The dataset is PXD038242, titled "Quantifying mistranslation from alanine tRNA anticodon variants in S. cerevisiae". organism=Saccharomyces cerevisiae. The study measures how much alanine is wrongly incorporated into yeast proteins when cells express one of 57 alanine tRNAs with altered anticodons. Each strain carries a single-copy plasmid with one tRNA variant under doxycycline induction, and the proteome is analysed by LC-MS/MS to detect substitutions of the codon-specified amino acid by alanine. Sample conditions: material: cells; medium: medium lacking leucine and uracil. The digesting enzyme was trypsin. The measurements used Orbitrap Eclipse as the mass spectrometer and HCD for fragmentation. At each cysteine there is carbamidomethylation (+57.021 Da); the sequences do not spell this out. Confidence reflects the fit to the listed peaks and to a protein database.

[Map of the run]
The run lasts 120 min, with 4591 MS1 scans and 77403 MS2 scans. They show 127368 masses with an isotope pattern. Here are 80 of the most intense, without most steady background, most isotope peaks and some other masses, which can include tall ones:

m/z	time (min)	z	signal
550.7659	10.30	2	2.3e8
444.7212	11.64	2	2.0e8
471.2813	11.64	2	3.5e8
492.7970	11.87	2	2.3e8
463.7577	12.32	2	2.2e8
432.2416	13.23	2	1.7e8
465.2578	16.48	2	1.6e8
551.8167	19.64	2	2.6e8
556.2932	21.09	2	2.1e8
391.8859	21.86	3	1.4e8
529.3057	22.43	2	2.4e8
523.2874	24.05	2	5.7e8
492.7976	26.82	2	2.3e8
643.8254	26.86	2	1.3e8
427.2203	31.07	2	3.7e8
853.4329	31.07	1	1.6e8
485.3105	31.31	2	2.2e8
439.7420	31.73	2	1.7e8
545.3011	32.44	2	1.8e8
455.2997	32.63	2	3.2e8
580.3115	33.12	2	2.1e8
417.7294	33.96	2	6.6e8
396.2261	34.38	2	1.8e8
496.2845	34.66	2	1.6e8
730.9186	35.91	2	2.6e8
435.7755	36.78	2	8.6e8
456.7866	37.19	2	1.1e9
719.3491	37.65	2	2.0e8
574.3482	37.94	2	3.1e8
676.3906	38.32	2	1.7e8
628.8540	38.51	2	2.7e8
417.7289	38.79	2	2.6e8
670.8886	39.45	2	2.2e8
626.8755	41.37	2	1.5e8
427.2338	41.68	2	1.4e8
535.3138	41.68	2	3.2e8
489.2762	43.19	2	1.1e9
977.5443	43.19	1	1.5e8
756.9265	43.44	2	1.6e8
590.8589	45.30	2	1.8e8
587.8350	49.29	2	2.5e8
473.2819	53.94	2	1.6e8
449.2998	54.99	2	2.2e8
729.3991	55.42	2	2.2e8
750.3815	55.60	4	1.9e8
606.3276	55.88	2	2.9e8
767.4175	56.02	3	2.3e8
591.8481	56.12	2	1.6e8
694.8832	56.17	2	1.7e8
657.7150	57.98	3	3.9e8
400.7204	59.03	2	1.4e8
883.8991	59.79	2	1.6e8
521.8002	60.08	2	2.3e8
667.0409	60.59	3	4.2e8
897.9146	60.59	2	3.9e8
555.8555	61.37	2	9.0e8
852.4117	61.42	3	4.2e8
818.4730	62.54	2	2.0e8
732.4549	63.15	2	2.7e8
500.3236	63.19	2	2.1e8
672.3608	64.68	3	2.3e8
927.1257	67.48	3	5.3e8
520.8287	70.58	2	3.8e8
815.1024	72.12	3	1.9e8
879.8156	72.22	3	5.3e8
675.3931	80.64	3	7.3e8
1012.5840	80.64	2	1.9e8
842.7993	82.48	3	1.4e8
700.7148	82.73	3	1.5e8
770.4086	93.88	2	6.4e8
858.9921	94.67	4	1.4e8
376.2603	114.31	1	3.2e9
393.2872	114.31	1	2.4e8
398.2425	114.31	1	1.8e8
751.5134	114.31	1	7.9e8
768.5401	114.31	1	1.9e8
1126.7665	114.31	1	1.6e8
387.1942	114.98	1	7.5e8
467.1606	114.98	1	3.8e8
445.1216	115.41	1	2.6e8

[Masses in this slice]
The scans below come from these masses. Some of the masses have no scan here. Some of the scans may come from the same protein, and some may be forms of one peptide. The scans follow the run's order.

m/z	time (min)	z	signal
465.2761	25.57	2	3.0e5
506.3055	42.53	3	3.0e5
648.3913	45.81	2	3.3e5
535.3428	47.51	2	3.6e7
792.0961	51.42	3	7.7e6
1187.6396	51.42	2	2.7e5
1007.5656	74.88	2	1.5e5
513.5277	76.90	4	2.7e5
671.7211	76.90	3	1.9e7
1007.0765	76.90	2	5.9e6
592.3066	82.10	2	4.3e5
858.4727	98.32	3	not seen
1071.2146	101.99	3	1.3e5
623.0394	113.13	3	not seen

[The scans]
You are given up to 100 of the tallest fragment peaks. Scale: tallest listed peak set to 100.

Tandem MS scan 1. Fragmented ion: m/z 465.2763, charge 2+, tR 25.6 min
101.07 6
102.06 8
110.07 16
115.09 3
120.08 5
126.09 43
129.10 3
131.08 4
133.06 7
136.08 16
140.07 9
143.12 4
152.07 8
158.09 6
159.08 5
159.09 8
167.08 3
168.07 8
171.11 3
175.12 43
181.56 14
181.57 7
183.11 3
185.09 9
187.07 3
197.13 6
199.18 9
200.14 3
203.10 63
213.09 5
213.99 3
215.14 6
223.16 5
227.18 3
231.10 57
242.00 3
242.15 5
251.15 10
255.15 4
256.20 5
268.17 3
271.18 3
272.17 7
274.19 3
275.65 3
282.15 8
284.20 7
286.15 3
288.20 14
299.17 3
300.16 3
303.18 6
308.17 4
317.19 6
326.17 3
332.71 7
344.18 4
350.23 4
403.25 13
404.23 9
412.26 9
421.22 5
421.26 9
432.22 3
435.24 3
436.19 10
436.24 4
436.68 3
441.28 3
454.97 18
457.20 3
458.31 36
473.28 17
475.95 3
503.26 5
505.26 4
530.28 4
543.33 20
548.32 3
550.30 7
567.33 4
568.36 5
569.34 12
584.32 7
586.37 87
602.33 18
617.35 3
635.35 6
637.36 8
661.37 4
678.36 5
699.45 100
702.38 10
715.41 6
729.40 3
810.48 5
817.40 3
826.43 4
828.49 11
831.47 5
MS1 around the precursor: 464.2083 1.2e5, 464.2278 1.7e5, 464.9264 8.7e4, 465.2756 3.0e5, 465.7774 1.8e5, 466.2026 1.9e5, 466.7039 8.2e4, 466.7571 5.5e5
Ion assignments:
ion	m/z
y1	175.12
y2	288.20
y3	458.31
y4	586.37
y5	699.45
y5(2+)	350.23
y6	828.49
b2	231.10
b3	344.18
y1-17	158.09
y2-17	271.18
y3-17	441.28
y4-18	568.36
y4-17	569.34
y6-18	810.48
b2-18	213.09
b3-18	326.17
a2	203.10
int. IQ	242.15
int. K[+42.0106]I-28	256.20
int. K[+42.0106]I	284.20
int. QK[+42.0106]	299.17
int. IQK[+42.0106]	412.26
imm. Q	101.07
imm. E	102.06
imm. K(ac)-17	126.09
imm. K(ac)	143.12
Best candidate: TEIQK[+42.0106]IR [99%]
From: Actin-regulating kinase PRK1 (PRK1, P40494)

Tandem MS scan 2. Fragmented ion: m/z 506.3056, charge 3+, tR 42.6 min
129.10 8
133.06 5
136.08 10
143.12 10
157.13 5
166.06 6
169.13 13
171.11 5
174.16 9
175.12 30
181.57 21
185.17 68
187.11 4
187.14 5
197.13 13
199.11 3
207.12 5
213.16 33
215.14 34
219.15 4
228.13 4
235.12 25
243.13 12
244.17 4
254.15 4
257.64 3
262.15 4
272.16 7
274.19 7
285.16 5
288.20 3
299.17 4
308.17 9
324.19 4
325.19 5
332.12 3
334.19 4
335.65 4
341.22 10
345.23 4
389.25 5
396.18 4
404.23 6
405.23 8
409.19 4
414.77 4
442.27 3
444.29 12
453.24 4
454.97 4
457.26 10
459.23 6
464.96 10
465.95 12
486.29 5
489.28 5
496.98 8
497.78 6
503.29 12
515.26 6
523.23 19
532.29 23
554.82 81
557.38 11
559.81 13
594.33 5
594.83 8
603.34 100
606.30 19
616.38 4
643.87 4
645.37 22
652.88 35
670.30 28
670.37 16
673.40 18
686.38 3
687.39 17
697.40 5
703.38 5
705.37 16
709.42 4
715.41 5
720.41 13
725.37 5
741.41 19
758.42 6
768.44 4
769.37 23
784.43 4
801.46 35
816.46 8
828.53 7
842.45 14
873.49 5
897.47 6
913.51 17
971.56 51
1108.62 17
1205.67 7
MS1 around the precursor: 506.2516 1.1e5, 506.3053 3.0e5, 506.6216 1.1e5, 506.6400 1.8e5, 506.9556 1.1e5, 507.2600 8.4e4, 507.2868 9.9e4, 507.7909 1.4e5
Ion assignments:
ion	m/z
y1	175.12
y2	288.20
y3	389.25
y4	503.29
y5	616.38
y6	673.40
y7	801.46
y8	971.56
y8(2+)	486.29
y9	1108.62
y9(2+)	554.82
y10	1205.67
y10(2+)	603.34
y11(2+)	652.88
y12(2+)	709.42
b2	213.16
y7-17	784.43
y10-18(2+)	594.33
y10-17(2+)	594.83
y11-18(2+)	643.87
a2	185.17
int. VP-28	169.13
int. GL	171.11
int. TL-28	187.14
int. VP	197.13
int. PH-28	207.12
int. TL	215.14
int. LN	228.13
int. PH	235.12
int. GLN	285.16
int. K[+42.0106]Q	299.17
int. HK[+42.0106]	308.17
int. VPH	334.19
int. PHK[+42.0106]	405.23
int. LNTL	442.27
imm. K(ac)	143.12
Best candidate: VIVPHK[+42.0106]QGLNTLR [99%]
From: Actin-regulating kinase PRK1 (PRK1, P40494)

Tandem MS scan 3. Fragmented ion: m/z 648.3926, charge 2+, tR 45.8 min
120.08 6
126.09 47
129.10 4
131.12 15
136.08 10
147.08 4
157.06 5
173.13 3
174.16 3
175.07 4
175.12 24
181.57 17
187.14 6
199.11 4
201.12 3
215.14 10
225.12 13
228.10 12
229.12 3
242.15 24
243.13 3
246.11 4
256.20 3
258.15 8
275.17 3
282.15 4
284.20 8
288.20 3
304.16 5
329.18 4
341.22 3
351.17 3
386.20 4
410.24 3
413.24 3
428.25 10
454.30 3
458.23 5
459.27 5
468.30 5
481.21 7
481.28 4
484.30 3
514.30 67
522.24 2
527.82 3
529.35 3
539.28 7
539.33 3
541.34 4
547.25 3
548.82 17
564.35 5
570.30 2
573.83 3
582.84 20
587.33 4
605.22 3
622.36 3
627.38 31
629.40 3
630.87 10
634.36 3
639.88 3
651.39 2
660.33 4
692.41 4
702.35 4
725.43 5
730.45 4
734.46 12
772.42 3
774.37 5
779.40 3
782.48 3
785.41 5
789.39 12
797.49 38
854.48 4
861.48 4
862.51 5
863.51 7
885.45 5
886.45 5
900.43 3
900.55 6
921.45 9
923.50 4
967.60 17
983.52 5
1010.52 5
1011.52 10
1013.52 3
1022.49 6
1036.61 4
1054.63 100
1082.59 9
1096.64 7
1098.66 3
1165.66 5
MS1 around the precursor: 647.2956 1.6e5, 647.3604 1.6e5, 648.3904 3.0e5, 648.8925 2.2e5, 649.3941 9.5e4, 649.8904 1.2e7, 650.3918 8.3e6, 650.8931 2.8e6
Ion assignments:
ion	m/z
y1	175.12
y2	304.16
y4	514.30
y5	627.38
y6	797.49
y7	967.60
y7(2+)	484.30
y8	1054.63
y8(2+)	527.82
b2	242.15
b3	329.18
b6	782.48
y9-17	1165.66
y9-18(2+)	582.84
b2-17	225.12
b4-18	481.28
b5-18	651.39
b7-17	862.51
int. IE-28	215.14
int. IE	243.13
int. K[+42.0106]L-28	256.20
int. SK[+42.0106]	258.15
int. K[+42.0106]L	284.20
int. K[+42.0106]K[+42.0106]	341.22
int. QSK[+42.0106]	386.20
int. SK[+42.0106]K[+42.0106]-18	410.24
int. SK[+42.0106]K[+42.0106]	428.25
int. K[+42.0106]K[+42.0106]L	454.30
int. SK[+42.0106]K[+42.0106]L	541.34
imm. K(ac)-17	126.09
Best candidate: LQSK[+42.0106]K[+42.0106]LPIER [90%]
From: Actin-regulating kinase PRK1 (PRK1, P40494)

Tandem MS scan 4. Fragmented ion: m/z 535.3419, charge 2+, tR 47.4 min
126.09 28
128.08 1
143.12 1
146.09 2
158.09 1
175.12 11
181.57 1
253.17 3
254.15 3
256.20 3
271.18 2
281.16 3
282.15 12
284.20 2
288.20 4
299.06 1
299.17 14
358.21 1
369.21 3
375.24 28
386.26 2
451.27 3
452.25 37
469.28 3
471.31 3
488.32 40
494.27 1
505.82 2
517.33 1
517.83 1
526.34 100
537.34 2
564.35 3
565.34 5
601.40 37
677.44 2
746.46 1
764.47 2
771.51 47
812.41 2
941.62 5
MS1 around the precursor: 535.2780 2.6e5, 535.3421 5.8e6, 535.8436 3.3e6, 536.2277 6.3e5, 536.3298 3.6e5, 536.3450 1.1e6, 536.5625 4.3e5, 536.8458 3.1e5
Ion assignments:
ion	m/z
y1	175.12
y2	288.20
y3	375.24
y4	488.32
y5	601.40
y6	771.51
y6(2+)	386.26
y7	941.62
y7(2+)	471.31
b2	299.17
b3	469.28
y1-17	158.09
y3-17	358.21
b2-18	281.16
b2-17	282.15
b3-18	451.27
b3-17	452.25
b4-18	564.35
b4-17	565.34
b5-18	677.44
b6-18	764.47
a2	271.18
p-18(2+)	526.34
int. K[+42.0106]I-28	256.20
int. K[+42.0106]I	284.20
imm. K(ac)-17	126.09
imm. K(ac)	143.12
Best candidate: QK[+42.0106]K[+42.0106]ILSIR [90%]
From: Large ribosomal subunit protein eL8A (RPL8A, P17076) (or a close relative)

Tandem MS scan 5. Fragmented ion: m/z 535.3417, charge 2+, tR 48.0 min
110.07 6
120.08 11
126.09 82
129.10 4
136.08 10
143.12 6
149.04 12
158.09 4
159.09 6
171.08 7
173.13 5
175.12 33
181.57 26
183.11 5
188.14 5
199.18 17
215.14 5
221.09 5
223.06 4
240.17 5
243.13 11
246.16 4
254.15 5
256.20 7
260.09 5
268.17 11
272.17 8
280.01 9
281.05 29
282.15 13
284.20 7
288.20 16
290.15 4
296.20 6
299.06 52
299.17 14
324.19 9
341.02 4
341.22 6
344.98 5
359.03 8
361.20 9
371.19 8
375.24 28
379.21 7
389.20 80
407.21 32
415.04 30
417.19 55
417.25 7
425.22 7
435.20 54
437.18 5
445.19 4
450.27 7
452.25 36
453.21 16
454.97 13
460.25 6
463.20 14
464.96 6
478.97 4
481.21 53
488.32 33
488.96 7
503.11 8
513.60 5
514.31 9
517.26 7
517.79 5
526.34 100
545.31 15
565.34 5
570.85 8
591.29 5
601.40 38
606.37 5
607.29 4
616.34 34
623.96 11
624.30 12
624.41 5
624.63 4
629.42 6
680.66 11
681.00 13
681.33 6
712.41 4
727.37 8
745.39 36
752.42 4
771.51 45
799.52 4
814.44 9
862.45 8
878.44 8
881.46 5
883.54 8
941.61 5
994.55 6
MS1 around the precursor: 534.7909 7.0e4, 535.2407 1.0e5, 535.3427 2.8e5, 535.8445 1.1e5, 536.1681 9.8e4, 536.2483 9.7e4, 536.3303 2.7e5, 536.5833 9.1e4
Same precursor as scan 4. Shared peaks include that scan's b2, y1, y2, y3, y4, y5, y6 and y7.
Ion assignments:
ion	m/z
y1	175.12
y2	288.20
y3	375.24
y4	488.32
y5	601.40
y6	771.51
y7	941.61
b2	299.17
y1-17	158.09
b2-17	282.15
b3-17	452.25
b4-17	565.34
p-18(2+)	526.34
imm. K(ac)-17	126.09
imm. K(ac)	143.12
Best candidate: QK[+42.0106]K[+42.0106]ILSIR [90%]
From: Large ribosomal subunit protein eL8A (RPL8A, P17076) (or a close relative)

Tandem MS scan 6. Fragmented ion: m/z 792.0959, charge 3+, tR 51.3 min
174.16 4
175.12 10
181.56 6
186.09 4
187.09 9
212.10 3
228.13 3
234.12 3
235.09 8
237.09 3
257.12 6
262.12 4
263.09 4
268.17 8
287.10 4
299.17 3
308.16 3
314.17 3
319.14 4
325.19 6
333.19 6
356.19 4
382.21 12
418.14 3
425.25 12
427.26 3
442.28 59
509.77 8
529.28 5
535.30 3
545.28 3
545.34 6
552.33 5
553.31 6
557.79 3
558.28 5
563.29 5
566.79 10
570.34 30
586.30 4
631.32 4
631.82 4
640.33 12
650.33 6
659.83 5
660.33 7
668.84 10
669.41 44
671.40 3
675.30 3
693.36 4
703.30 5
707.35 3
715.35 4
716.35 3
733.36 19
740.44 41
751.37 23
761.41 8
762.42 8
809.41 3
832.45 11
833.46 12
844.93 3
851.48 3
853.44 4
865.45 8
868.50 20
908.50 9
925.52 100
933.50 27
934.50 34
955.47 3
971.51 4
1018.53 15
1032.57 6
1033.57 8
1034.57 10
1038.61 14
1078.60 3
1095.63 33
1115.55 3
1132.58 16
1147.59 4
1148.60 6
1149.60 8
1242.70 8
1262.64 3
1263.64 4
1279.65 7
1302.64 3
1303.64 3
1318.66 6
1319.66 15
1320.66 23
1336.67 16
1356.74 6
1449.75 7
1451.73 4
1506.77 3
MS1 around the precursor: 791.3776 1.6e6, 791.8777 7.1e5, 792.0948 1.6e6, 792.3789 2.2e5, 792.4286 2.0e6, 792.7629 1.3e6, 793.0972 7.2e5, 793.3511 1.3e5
Ion assignments:
ion	m/z
y1	175.12
y3	442.28
y4	570.34
y5	669.41
y6	740.44
y7	868.50
y8	925.52
y9	1038.61
y10	1095.63
y11	1242.70
y12	1356.74
b2	212.10
b3	325.19
b5	563.29
b6	650.33
b7	751.37
b9	1018.53
b9(2+)	509.77
b10	1132.58
b10(2+)	566.79
b11	1279.65
b11(2+)	640.33
b12	1336.67
b12(2+)	668.84
b13	1449.75
b14	1506.77
b16(2+)	853.44
y3-17	425.25
y4-18	552.33
y4-17	553.31
y7-17	851.48
y8-17	908.50
y10-17	1078.60
b3-17	308.16
b5-18	545.28
b7-18	733.36
b10-17	1115.55
b10-18(2+)	557.79
b10-17(2+)	558.28
b11-18(2+)	631.32
b11-17(2+)	631.82
b12-18	1318.66
b12-18(2+)	659.83
b12-17(2+)	660.33
b15-17(2+)	809.41
b16-17(2+)	844.93
a5	535.30
int. GQ	186.09
int. VQ	228.13
int. NF-28	234.12
int. GQA	257.12
int. NF	262.12
int. PK[+42.0106]	268.17
int. IGQ	299.17
int. NFG	319.14
int. GIGQ	356.19
int. PK[+42.0106]N	382.21
int. PK[+42.0106]NF	529.28
int. PK[+42.0106]NFG	586.30
Best candidate: NPLTHSTPK[+42.0106]NFGIGQAVQPK[+42.0106]R [90%]
From: Large ribosomal subunit protein eL8A (RPL8A, P17076) (or a close relative)

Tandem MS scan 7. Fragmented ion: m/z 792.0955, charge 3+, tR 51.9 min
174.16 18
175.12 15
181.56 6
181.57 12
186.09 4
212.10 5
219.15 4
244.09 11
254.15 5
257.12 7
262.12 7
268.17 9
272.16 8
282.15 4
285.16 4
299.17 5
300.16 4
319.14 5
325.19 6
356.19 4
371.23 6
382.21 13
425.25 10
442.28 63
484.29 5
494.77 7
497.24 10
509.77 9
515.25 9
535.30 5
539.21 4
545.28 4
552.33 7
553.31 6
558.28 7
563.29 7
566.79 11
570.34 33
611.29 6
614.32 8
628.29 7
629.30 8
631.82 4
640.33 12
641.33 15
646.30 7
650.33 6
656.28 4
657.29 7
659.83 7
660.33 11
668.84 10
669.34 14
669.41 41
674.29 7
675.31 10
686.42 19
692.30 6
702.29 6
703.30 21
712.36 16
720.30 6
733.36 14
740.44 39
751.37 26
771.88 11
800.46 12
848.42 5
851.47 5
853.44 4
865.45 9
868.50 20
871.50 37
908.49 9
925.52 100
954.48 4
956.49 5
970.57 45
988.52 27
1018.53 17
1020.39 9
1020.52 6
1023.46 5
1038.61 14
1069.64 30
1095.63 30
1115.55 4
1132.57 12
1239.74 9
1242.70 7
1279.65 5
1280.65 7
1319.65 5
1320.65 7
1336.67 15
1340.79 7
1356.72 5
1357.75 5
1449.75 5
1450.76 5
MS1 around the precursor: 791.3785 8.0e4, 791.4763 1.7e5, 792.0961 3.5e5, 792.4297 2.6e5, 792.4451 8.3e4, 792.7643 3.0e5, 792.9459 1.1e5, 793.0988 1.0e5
The same precursor as scan 6. Recurring here: scan 6's y4, y5, y6, y7, y8, y9, y10 and y11.
Ion assignments:
ion	m/z
y1	175.12
y3	442.28
y4	570.34
y5	669.41
y6	740.44
y7	868.50
y8	925.52
y9	1038.61
y10	1095.63
y11	1242.70
b2	212.10
b3	325.19
b5	563.29
b6	650.33
b7	751.37
b8	848.42
b9	1018.53
b9(2+)	509.77
b10	1132.57
b10(2+)	566.79
b11	1279.65
b11(2+)	640.33
b12	1336.67
b12(2+)	668.84
b13	1449.75
b16(2+)	853.44
y3-17	425.25
y4-18	552.33
y4-17	553.31
y7-17	851.47
y8-17	908.49
b5-18	545.28
b7-18	733.36
b10-17	1115.55
b10-17(2+)	558.28
b11-17(2+)	631.82
b12-17	1319.65
b12-18(2+)	659.83
b12-17(2+)	660.33
a5	535.30
int. GQ	186.09
int. GQA	257.12
int. NF	262.12
int. PK[+42.0106]	268.17
int. K[+42.0106]N	285.16
int. IGQ	299.17
int. NFG	319.14
int. GIGQ	356.19
int. PK[+42.0106]N	382.21
b12(2+) M+1	669.34
b11 M+1	1280.65
b12-17 M+1	1320.65
b13 M+1	1450.76
Best candidate: NPLTHSTPK[+42.0106]NFGIGQAVQPK[+42.0106]R [90%]
From: Large ribosomal subunit protein eL8A (RPL8A, P17076) (or a close relative)

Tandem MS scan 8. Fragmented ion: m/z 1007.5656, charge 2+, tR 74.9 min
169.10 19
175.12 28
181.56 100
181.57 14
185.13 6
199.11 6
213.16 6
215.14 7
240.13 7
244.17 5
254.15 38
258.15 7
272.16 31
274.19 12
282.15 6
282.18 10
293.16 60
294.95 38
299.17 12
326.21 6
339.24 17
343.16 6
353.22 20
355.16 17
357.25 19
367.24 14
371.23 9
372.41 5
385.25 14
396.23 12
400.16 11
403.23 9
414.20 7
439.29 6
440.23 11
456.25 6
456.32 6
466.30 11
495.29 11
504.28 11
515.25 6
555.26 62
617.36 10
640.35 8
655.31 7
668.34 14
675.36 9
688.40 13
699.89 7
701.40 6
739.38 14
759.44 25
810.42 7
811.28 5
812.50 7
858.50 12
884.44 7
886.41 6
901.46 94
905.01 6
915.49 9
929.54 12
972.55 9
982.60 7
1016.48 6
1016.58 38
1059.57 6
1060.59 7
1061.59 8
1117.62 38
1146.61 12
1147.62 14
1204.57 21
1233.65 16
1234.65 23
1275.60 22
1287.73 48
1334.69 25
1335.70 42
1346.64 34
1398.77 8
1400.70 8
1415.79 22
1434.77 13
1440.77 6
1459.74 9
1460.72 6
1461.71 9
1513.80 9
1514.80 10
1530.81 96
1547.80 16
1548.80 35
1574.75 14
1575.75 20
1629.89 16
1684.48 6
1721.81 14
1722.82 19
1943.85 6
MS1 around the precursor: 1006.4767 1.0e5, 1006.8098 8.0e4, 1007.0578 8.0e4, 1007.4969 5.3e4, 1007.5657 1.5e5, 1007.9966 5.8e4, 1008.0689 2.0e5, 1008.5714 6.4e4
Ion assignments:
ion	m/z
y1	175.12
y2	274.19
y3	403.23
y4	504.28
y5	617.36
y6	688.40
y7	759.44
y8	858.50
y9	929.54
y10	1016.58
y11	1117.62
y12	1287.73
y13	1415.79
y14	1530.81
y15	1629.89
b3	272.16
b4	385.25
y13-17	1398.77
b3-18	254.15
b4-18	367.24
b5-18	466.30
a3	244.17
a4	357.25
int. SAV-18	240.13
int. SAV	258.15
int. VN[+0.9840]Q	343.16
int. GTLV	371.23
int. N[+0.9840]QK[+42.0106]	414.20
int. N[+0.9840]QK[+42.0106]T	515.25
Best candidate: LGTLVN[+0.9840]QK[+42.0106]TSAVAALTEVR [90%]
From: Large ribosomal subunit protein eL8A (RPL8A, P17076) (or a close relative)

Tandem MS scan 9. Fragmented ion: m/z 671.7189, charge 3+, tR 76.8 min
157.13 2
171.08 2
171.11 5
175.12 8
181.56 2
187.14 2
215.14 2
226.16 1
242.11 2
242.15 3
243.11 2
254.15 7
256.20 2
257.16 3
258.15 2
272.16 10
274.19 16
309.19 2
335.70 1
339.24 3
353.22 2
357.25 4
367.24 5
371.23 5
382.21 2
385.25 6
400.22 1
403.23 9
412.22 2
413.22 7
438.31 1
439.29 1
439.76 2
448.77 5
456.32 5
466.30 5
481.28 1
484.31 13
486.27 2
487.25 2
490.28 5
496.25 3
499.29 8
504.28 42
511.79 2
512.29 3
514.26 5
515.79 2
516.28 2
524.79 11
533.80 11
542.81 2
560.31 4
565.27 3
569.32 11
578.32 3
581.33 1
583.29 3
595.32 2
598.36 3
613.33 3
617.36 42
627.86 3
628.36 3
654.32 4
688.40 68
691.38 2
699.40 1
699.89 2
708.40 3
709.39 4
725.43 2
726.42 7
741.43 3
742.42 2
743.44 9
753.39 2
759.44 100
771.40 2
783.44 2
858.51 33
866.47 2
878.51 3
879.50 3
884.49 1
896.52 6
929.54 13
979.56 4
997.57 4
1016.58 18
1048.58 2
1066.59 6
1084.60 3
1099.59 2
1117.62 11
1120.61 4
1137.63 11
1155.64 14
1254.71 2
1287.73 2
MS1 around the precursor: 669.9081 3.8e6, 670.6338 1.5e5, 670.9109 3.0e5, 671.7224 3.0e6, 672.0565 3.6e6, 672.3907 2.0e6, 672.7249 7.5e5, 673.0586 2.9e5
Compared with scan 8, this peptide measures about 0.98 Da lighter. Shared peaks include that scan's y5, y6, y7, y8, y9, y10, y11 and y12.
Ion assignments:
ion	m/z
y1	175.12
y2	274.19
y3	403.23
y4	504.28
y5	617.36
y5(2+)	309.19
y6	688.40
y7	759.44
y8	858.51
y9	929.54
y10	1016.58
y11	1117.62
y12	1287.73
y13(2+)	708.40
b2	171.11
b3	272.16
b4	385.25
b5	484.31
b6	598.36
b7	726.42
b8	896.52
b8(2+)	448.77
b9	997.57
b9(2+)	499.29
b10	1084.60
b10(2+)	542.81
b11	1155.64
b11(2+)	578.32
b12	1254.71
b12(2+)	627.86
y2-17	257.16
y4-18	486.27
y4-17	487.25
y6-18(2+)	335.70
y7-18	741.43
y13-18(2+)	699.40
b3-18	254.15
b4-18	367.24
b5-18	466.30
b6-17	581.33
b7-17	709.39
b8-18	878.51
b8-17	879.50
b8-18(2+)	439.76
b9-18	979.56
b9-18(2+)	490.28
b10-18	1066.59
b10-18(2+)	533.80
b11-18	1137.63
b11-18(2+)	569.32
a4	357.25
a5	456.32
int. TL-28	187.14
int. TL	215.14
int. AVA	242.15
int. NQ	243.11
int. SAV	258.15
int. GTLV	371.23
int. QK[+42.0106]T-18	382.21
int. QK[+42.0106]T	400.22
int. NQK[+42.0106]	413.22
int. VNQK[+42.0106]	512.29
int. NQK[+42.0106]T	514.26
b12(2+) M+1	628.36
y13-18(2+) M+1	699.89
Best candidate: LGTLVNQK[+42.0106]TSAVAALTEVR [99%]
From: Large ribosomal subunit protein eL8A (RPL8A, P17076) (or a close relative)

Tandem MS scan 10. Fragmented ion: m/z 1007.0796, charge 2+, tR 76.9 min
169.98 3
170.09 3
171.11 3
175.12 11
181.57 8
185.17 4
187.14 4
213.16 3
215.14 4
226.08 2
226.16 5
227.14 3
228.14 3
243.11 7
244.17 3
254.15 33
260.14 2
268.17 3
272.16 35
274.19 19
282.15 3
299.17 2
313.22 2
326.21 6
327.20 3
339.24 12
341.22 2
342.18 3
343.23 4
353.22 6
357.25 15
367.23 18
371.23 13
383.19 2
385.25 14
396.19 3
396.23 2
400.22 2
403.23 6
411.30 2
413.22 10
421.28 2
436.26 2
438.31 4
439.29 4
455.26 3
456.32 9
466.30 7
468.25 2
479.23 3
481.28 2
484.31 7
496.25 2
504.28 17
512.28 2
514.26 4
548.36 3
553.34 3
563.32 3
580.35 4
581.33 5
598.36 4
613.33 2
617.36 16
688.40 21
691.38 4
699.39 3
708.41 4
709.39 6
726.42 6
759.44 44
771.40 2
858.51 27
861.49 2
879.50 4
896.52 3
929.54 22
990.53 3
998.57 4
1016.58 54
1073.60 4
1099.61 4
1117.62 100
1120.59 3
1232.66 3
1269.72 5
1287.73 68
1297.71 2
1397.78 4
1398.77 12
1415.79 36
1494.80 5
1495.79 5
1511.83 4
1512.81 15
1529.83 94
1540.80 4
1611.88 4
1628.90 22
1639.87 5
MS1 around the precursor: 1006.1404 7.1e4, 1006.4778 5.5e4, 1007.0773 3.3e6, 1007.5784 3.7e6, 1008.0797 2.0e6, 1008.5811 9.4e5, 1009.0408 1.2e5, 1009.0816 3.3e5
The same neutral mass as scan 9, at another charge and at about the same time. Shared peaks include that scan's y5, y6, y7, y8, y9, y10, y11 and y12.
Ion assignments:
ion	m/z
y1	175.12
y2	274.19
y3	403.23
y4	504.28
y5	617.36
y6	688.40
y7	759.44
y8	858.51
y9	929.54
y10	1016.58
y11	1117.62
y12	1287.73
y13	1415.79
y14	1529.83
y15	1628.90
b2	171.11
b3	272.16
b4	385.25
b5	484.31
b6	598.36
b7	726.42
b8	896.52
y11-18	1099.61
y12-18	1269.72
y13-18	1397.78
y13-17	1398.77
y13-18(2+)	699.39
y14-18	1511.83
y14-17	1512.81
y15-17	1611.88
b3-18	254.15
b4-18	367.23
b5-18	466.30
b6-18	580.35
b6-17	581.33
b7-17	709.39
b8-17	879.50
b17-18(2+)	861.49
a3	244.17
a4	357.25
a5	456.32
p-17(2+)	998.57
int. LV-28	185.17
int. TL-28	187.14
int. LV	213.16
int. TL	215.14
int. NQ	243.11
int. QK[+42.0106]	299.17
int. LVN	327.20
int. VNQ	342.18
int. GTLV	371.23
int. QK[+42.0106]T	400.22
int. NQK[+42.0106]	413.22
int. LVNQ	455.26
int. VNQK[+42.0106]	512.28
int. NQK[+42.0106]T	514.26
Best candidate: LGTLVNQK[+42.0106]TSAVAALTEVR [99%]
From: Large ribosomal subunit protein eL8A (RPL8A, P17076) (or a close relative)

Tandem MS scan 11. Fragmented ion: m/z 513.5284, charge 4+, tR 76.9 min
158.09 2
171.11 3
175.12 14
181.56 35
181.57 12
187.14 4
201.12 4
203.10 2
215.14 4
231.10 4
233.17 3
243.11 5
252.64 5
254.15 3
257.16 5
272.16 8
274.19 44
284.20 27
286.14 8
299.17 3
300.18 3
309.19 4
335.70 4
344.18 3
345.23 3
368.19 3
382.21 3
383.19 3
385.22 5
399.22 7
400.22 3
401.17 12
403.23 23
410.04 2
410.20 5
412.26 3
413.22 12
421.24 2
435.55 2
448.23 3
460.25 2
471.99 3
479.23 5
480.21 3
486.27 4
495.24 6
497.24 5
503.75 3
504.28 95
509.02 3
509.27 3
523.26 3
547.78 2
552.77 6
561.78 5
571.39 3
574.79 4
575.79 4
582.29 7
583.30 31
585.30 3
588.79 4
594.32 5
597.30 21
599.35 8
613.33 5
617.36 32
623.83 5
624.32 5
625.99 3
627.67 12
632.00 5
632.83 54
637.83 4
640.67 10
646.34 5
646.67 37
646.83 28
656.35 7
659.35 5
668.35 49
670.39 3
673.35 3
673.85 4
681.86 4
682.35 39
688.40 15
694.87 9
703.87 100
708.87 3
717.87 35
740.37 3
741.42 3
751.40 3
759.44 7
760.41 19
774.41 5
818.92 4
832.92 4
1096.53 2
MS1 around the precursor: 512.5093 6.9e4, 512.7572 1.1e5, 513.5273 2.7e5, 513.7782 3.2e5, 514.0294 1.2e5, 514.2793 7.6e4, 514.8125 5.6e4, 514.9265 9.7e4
Ion assignments:
ion	m/z
y1	175.12
y2	274.19
y3	403.23
y4	504.28
y4(2+)	252.64
y5	617.36
y5(2+)	309.19
y6	688.40
y7	759.44
y10	1096.53
y14(3+)	523.26
y17(3+)	627.67
y18(3+)	646.67
b2	171.11
b3	272.16
b10(2+)	561.78
b11(2+)	597.30
b12(2+)	646.83
b13(2+)	682.35
b14(2+)	717.87
b15(2+)	774.41
y1-17	158.09
y2-17	257.16
y3-18	385.22
y4-18	486.27
y5-18	599.35
y5-18(2+)	300.18
y6-18	670.39
y6-18(2+)	335.70
y7-18	741.42
y8-17(2+)	421.24
b3-18	254.15
b10-18(2+)	552.77
b11-17(2+)	588.79
b12-18(2+)	637.83
b13-18(2+)	673.35
b13-17(2+)	673.85
b14-18(2+)	708.87
p-18(4+)	509.02
p-17(4+)	509.27
int. TL-28	187.14
int. TE-28	203.10
int. TL	215.14
int. TE	231.10
int. NQ	243.11
int. LTE	344.18
Best candidate: LGTLVNQKTS[+79.9663]AVAALTEVR [45%]; alternatively LGTLVNQKT[+79.9663]SAVAALTEVR [35%]; alternatively LGT[+79.9663]LVNQKTSAVAALTEVR [10%]; alternatively something unlisted [10%]
The doubt is over which residue is modified.
From: Large ribosomal subunit protein eL8A (RPL8A, P17076) (or a close relative)

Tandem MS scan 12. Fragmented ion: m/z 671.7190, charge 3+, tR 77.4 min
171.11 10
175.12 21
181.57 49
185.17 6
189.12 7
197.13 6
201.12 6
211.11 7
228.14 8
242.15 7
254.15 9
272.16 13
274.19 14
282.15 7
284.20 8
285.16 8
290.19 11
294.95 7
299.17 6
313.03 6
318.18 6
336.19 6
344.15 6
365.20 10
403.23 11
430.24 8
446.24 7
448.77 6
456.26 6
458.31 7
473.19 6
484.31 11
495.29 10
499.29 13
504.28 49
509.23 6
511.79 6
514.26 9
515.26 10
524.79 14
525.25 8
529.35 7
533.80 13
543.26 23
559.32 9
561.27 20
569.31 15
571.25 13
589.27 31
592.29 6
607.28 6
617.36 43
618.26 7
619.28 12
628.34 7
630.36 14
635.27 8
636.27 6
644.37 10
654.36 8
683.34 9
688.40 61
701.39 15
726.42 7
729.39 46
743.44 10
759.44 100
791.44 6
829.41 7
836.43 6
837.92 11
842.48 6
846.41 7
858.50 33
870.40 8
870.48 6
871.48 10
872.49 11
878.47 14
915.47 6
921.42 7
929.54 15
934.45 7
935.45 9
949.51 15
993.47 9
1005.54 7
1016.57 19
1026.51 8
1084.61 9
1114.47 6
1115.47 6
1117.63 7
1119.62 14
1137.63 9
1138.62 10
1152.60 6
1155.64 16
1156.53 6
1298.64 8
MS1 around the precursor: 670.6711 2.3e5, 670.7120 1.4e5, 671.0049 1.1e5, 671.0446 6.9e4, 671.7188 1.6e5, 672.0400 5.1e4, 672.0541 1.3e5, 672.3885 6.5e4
The same precursor as scan 9. Shared peaks include that scan's y4, y5, y6, y7, y8, y9, y10 and y11.
Ion assignments:
ion	m/z
y1	175.12
y2	274.19
y3	403.23
y4	504.28
y5	617.36
y6	688.40
y7	759.44
y8	858.50
y9	929.54
y10	1016.57
y11	1117.63
y11(2+)	559.32
y12(2+)	644.37
b2	171.11
b3	272.16
b5	484.31
b7	726.42
b8(2+)	448.77
b9(2+)	499.29
b10	1084.61
b11	1155.64
b17(2+)	870.48
y6-17(2+)	336.19
b3-18	254.15
b10-18(2+)	533.80
b11-18	1137.63
b11-18(2+)	569.31
int. AVA	242.15
int. QK[+42.0106]	299.17
int. NQK[+42.0106]T	514.26
b11-18 M+1	1138.62
Best candidate: LGTLVNQK[+42.0106]TSAVAALTEVR [99%]
From: Large ribosomal subunit protein eL8A (RPL8A, P17076) (or a close relative)

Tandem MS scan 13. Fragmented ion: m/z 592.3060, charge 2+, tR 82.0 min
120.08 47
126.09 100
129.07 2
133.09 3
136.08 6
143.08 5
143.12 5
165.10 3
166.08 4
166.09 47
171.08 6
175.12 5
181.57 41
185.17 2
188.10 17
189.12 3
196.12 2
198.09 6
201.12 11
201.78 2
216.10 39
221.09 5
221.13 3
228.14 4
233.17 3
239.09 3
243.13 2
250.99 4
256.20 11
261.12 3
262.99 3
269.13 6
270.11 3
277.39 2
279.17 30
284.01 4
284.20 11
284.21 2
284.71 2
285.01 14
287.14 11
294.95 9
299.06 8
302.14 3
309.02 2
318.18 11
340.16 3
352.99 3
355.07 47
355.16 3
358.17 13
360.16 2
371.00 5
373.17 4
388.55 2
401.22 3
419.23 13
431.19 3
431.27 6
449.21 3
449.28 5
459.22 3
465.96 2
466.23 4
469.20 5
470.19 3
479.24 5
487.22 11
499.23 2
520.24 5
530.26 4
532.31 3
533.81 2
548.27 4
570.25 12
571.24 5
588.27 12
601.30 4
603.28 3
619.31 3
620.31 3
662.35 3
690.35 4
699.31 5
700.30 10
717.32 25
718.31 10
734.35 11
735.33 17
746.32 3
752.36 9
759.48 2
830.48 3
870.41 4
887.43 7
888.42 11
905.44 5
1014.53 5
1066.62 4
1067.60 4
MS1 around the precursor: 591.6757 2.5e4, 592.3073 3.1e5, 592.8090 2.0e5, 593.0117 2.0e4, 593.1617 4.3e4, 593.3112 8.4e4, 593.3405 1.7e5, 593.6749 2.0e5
Ion assignments:
ion	m/z
y1	166.09
y2	279.17
y3	449.28
b2	216.10
b3	287.14
b4	358.17
b5	487.22
b6	588.27
b7	735.33
b8	905.44
y3-18	431.27
b2-18	198.09
b3-18	269.13
b3-17	270.11
b4-18	340.16
b5-18	469.20
b5-17	470.19
b6-18	570.25
b6-17	571.24
b7-18	717.32
b7-17	718.31
b8-18	887.43
b8-17	888.42
a2	188.10
a5	459.22
int. AA	143.08
int. K[+42.0106]L-28	256.20
int. K[+42.0106]L	284.20
int. AET	302.14
int. FK[+42.0106]	318.18
int. TAAE	373.17
int. TFK[+42.0106]-18	401.22
int. TFK[+42.0106]	419.23
int. AETF	449.21
int. TFK[+42.0106]L	532.31
int. ETFK[+42.0106]	548.27
imm. F	120.08
imm. K(ac)-17	126.09
imm. K(ac)	143.12
Best candidate: NTAAETFK[+42.0106]LF [99%]
From: Large ribosomal subunit protein eL8A (RPL8A, P17076) (or a close relative)

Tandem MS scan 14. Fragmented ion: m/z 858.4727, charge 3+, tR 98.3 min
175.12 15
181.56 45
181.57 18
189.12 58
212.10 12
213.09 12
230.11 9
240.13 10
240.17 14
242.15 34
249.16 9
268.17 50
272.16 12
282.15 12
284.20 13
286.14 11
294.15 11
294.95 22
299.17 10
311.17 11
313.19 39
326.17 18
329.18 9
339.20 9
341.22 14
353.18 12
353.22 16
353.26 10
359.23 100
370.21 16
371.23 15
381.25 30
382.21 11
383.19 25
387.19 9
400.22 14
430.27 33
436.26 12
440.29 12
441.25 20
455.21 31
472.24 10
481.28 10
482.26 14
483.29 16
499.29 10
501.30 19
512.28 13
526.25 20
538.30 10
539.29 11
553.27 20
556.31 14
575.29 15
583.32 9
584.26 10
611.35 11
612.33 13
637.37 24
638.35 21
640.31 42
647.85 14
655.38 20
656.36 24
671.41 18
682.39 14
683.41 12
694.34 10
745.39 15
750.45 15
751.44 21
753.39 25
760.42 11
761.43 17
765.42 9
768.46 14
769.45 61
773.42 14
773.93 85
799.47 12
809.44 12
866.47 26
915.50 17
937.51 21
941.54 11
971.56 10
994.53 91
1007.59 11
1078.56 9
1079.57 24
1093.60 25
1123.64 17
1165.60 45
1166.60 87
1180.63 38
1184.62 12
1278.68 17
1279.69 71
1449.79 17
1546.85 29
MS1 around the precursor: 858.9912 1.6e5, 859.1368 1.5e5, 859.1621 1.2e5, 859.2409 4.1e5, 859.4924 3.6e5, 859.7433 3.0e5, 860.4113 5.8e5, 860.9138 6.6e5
Ion assignments:
ion	m/z
y1	175.12
y4	553.27
y5	640.31
y6	753.39
y7	866.47
y8	937.51
y9	994.53
y10	1093.60
y11	1180.63
b3	371.23
b5	656.36
b6	769.45
b10(2+)	612.33
b11(2+)	647.85
y10-18(2+)	538.30
b3-18	353.22
b5-18	638.35
b6-18	751.44
b8-18(2+)	482.26
int. GAI	242.15
int. IPD	326.17
int. VGAI	341.22
int. K[+42.0106]IP	381.25
int. EAVS	387.19
int. PDLE	455.21
int. PDLEA	526.25
Best candidate: TVK[+42.0106]DK[+42.0106]IPDLEAVSVGAILSSYQR [90%]
From: Diphthine--ammonia ligase (DPH6, Q12429)

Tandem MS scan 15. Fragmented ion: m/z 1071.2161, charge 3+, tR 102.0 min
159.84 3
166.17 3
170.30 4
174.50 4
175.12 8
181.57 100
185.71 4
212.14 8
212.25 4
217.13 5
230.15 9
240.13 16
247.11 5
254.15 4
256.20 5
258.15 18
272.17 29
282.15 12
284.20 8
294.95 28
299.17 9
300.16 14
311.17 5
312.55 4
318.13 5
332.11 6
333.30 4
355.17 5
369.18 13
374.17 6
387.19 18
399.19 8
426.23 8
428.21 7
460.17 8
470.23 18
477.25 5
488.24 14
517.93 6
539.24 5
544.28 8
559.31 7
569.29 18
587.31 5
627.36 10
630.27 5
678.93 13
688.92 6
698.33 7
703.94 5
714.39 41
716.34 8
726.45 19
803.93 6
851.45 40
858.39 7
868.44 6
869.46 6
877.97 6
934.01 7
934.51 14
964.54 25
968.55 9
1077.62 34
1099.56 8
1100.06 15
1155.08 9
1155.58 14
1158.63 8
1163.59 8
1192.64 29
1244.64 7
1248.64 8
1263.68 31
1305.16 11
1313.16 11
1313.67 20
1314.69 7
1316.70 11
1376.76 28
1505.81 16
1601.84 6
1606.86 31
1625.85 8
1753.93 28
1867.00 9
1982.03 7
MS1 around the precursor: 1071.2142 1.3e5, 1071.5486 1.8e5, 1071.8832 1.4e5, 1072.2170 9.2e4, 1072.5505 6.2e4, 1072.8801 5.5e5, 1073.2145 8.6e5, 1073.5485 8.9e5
Ion assignments:
ion	m/z
y1	175.12
y2	272.17
y5	627.36
y6	714.39
y7	851.45
y7(2+)	426.23
y8	964.54
y9	1077.62
y10	1192.64
y11	1263.68
y12	1376.76
y13	1505.81
y14	1606.86
y14(2+)	803.93
y15	1753.93
y16	1867.00
y16(2+)	934.01
y17	1982.03
y19(2+)	1099.56
y20(2+)	1163.59
y21(2+)	1248.64
y22(2+)	1313.16
b2	258.15
b3	387.19
b4	488.24
b5	587.31
b6	716.34
y20-17(2+)	1155.08
b2-18	240.13
b3-18	369.18
b4-18	470.23
b5-18	569.29
b6-18	698.33
b7-18	868.44
a2	230.15
a5	559.31
int. EK[+42.0106]-18	282.15
int. K[+42.0106]Q	299.17
int. EK[+42.0106]	300.16
int. SET	318.13
int. SED	332.11
int. EK[+42.0106]Q	428.21
int. QSED	460.17
y16(2+) M+1	934.51
y19(2+) M+1	1100.06
y20-17(2+) M+1	1155.58
y22(2+) M+1	1313.67
Best candidate: K[+42.0106]SETVEK[+42.0106]QSEDIFTELADILHSNQIPR [90%]
From: Diphthine--ammonia ligase (DPH6, Q12429)

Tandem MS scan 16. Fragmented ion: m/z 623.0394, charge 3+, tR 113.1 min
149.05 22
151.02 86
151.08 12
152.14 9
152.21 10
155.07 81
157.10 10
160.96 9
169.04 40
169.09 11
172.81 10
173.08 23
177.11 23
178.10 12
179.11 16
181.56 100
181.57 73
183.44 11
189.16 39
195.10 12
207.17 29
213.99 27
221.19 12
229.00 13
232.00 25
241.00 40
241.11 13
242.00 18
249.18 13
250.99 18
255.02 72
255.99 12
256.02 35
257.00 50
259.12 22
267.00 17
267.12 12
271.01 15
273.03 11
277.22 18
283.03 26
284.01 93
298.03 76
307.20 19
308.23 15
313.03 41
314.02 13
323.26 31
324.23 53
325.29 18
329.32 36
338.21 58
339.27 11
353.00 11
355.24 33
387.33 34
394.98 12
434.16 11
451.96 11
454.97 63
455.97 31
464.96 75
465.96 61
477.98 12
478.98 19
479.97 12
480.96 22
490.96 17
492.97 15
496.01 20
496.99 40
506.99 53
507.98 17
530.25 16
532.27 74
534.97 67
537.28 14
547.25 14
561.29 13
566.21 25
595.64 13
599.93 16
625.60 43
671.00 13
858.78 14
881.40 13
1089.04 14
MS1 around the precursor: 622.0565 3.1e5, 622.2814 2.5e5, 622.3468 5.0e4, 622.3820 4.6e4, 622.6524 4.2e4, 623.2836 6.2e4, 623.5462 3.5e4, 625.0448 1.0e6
Ion assignments: no assignments
Best candidate: none found

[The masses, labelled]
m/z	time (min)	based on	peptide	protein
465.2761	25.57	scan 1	TEIQK[+42.0106]IR	PRK1
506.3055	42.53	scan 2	VIVPHK[+42.0106]QGLNTLR	PRK1
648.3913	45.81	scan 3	LQSK[+42.0106]K[+42.0106]LPIER	PRK1
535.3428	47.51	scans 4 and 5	QK[+42.0106]K[+42.0106]ILSIR	RPL8A (or a close relative)
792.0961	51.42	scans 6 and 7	NPLTHSTPK[+42.0106]NFGIGQAVQPK[+42.0106]R	RPL8A (or a close relative)
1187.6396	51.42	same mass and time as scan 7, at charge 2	NPLTHSTPK[+42.0106]NFGIGQAVQPK[+42.0106]R	RPL8A (or a close relative)
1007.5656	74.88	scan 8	LGTLVN[+0.9840]QK[+42.0106]TSAVAALTEVR	RPL8A (or a close relative)
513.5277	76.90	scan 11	LGTLVNQKTS[+79.9663]AVAALTEVR (site uncertain)	RPL8A (or a close relative)
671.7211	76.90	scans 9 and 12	LGTLVNQK[+42.0106]TSAVAALTEVR	RPL8A (or a close relative)
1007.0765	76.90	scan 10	LGTLVNQK[+42.0106]TSAVAALTEVR	RPL8A (or a close relative)
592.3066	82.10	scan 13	NTAAETFK[+42.0106]LF	RPL8A (or a close relative)
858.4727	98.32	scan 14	TVK[+42.0106]DK[+42.0106]IPDLEAVSVGAILSSYQR	DPH6
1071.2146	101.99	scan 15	K[+42.0106]SETVEK[+42.0106]QSEDIFTELADILHSNQIPR	DPH6
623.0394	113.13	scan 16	unlabelled	-

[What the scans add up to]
- Scans 1, 2 and 3: 3 peptides of Actin-regulating kinase PRK1 (PRK1, P40494). These scans cover residues 58-70, 761-767 and 772-781 of its 810 residues.
- Scans 4, 5, 6, 7, 8, 9, 10, 11, 12 and 13: 4 peptides of Large ribosomal subunit protein eL8A (RPL8A, P17076). These scans cover residues 24-44, 61-68, 85-94 and 186-204 of its 256 residues. Each could also come from a close relative.
- Scans 14 and 15: 2 peptides of Diphthine--ammonia ligase (DPH6, Q12429). These scans cover residues 101-123 and 331-357 of its 685 residues.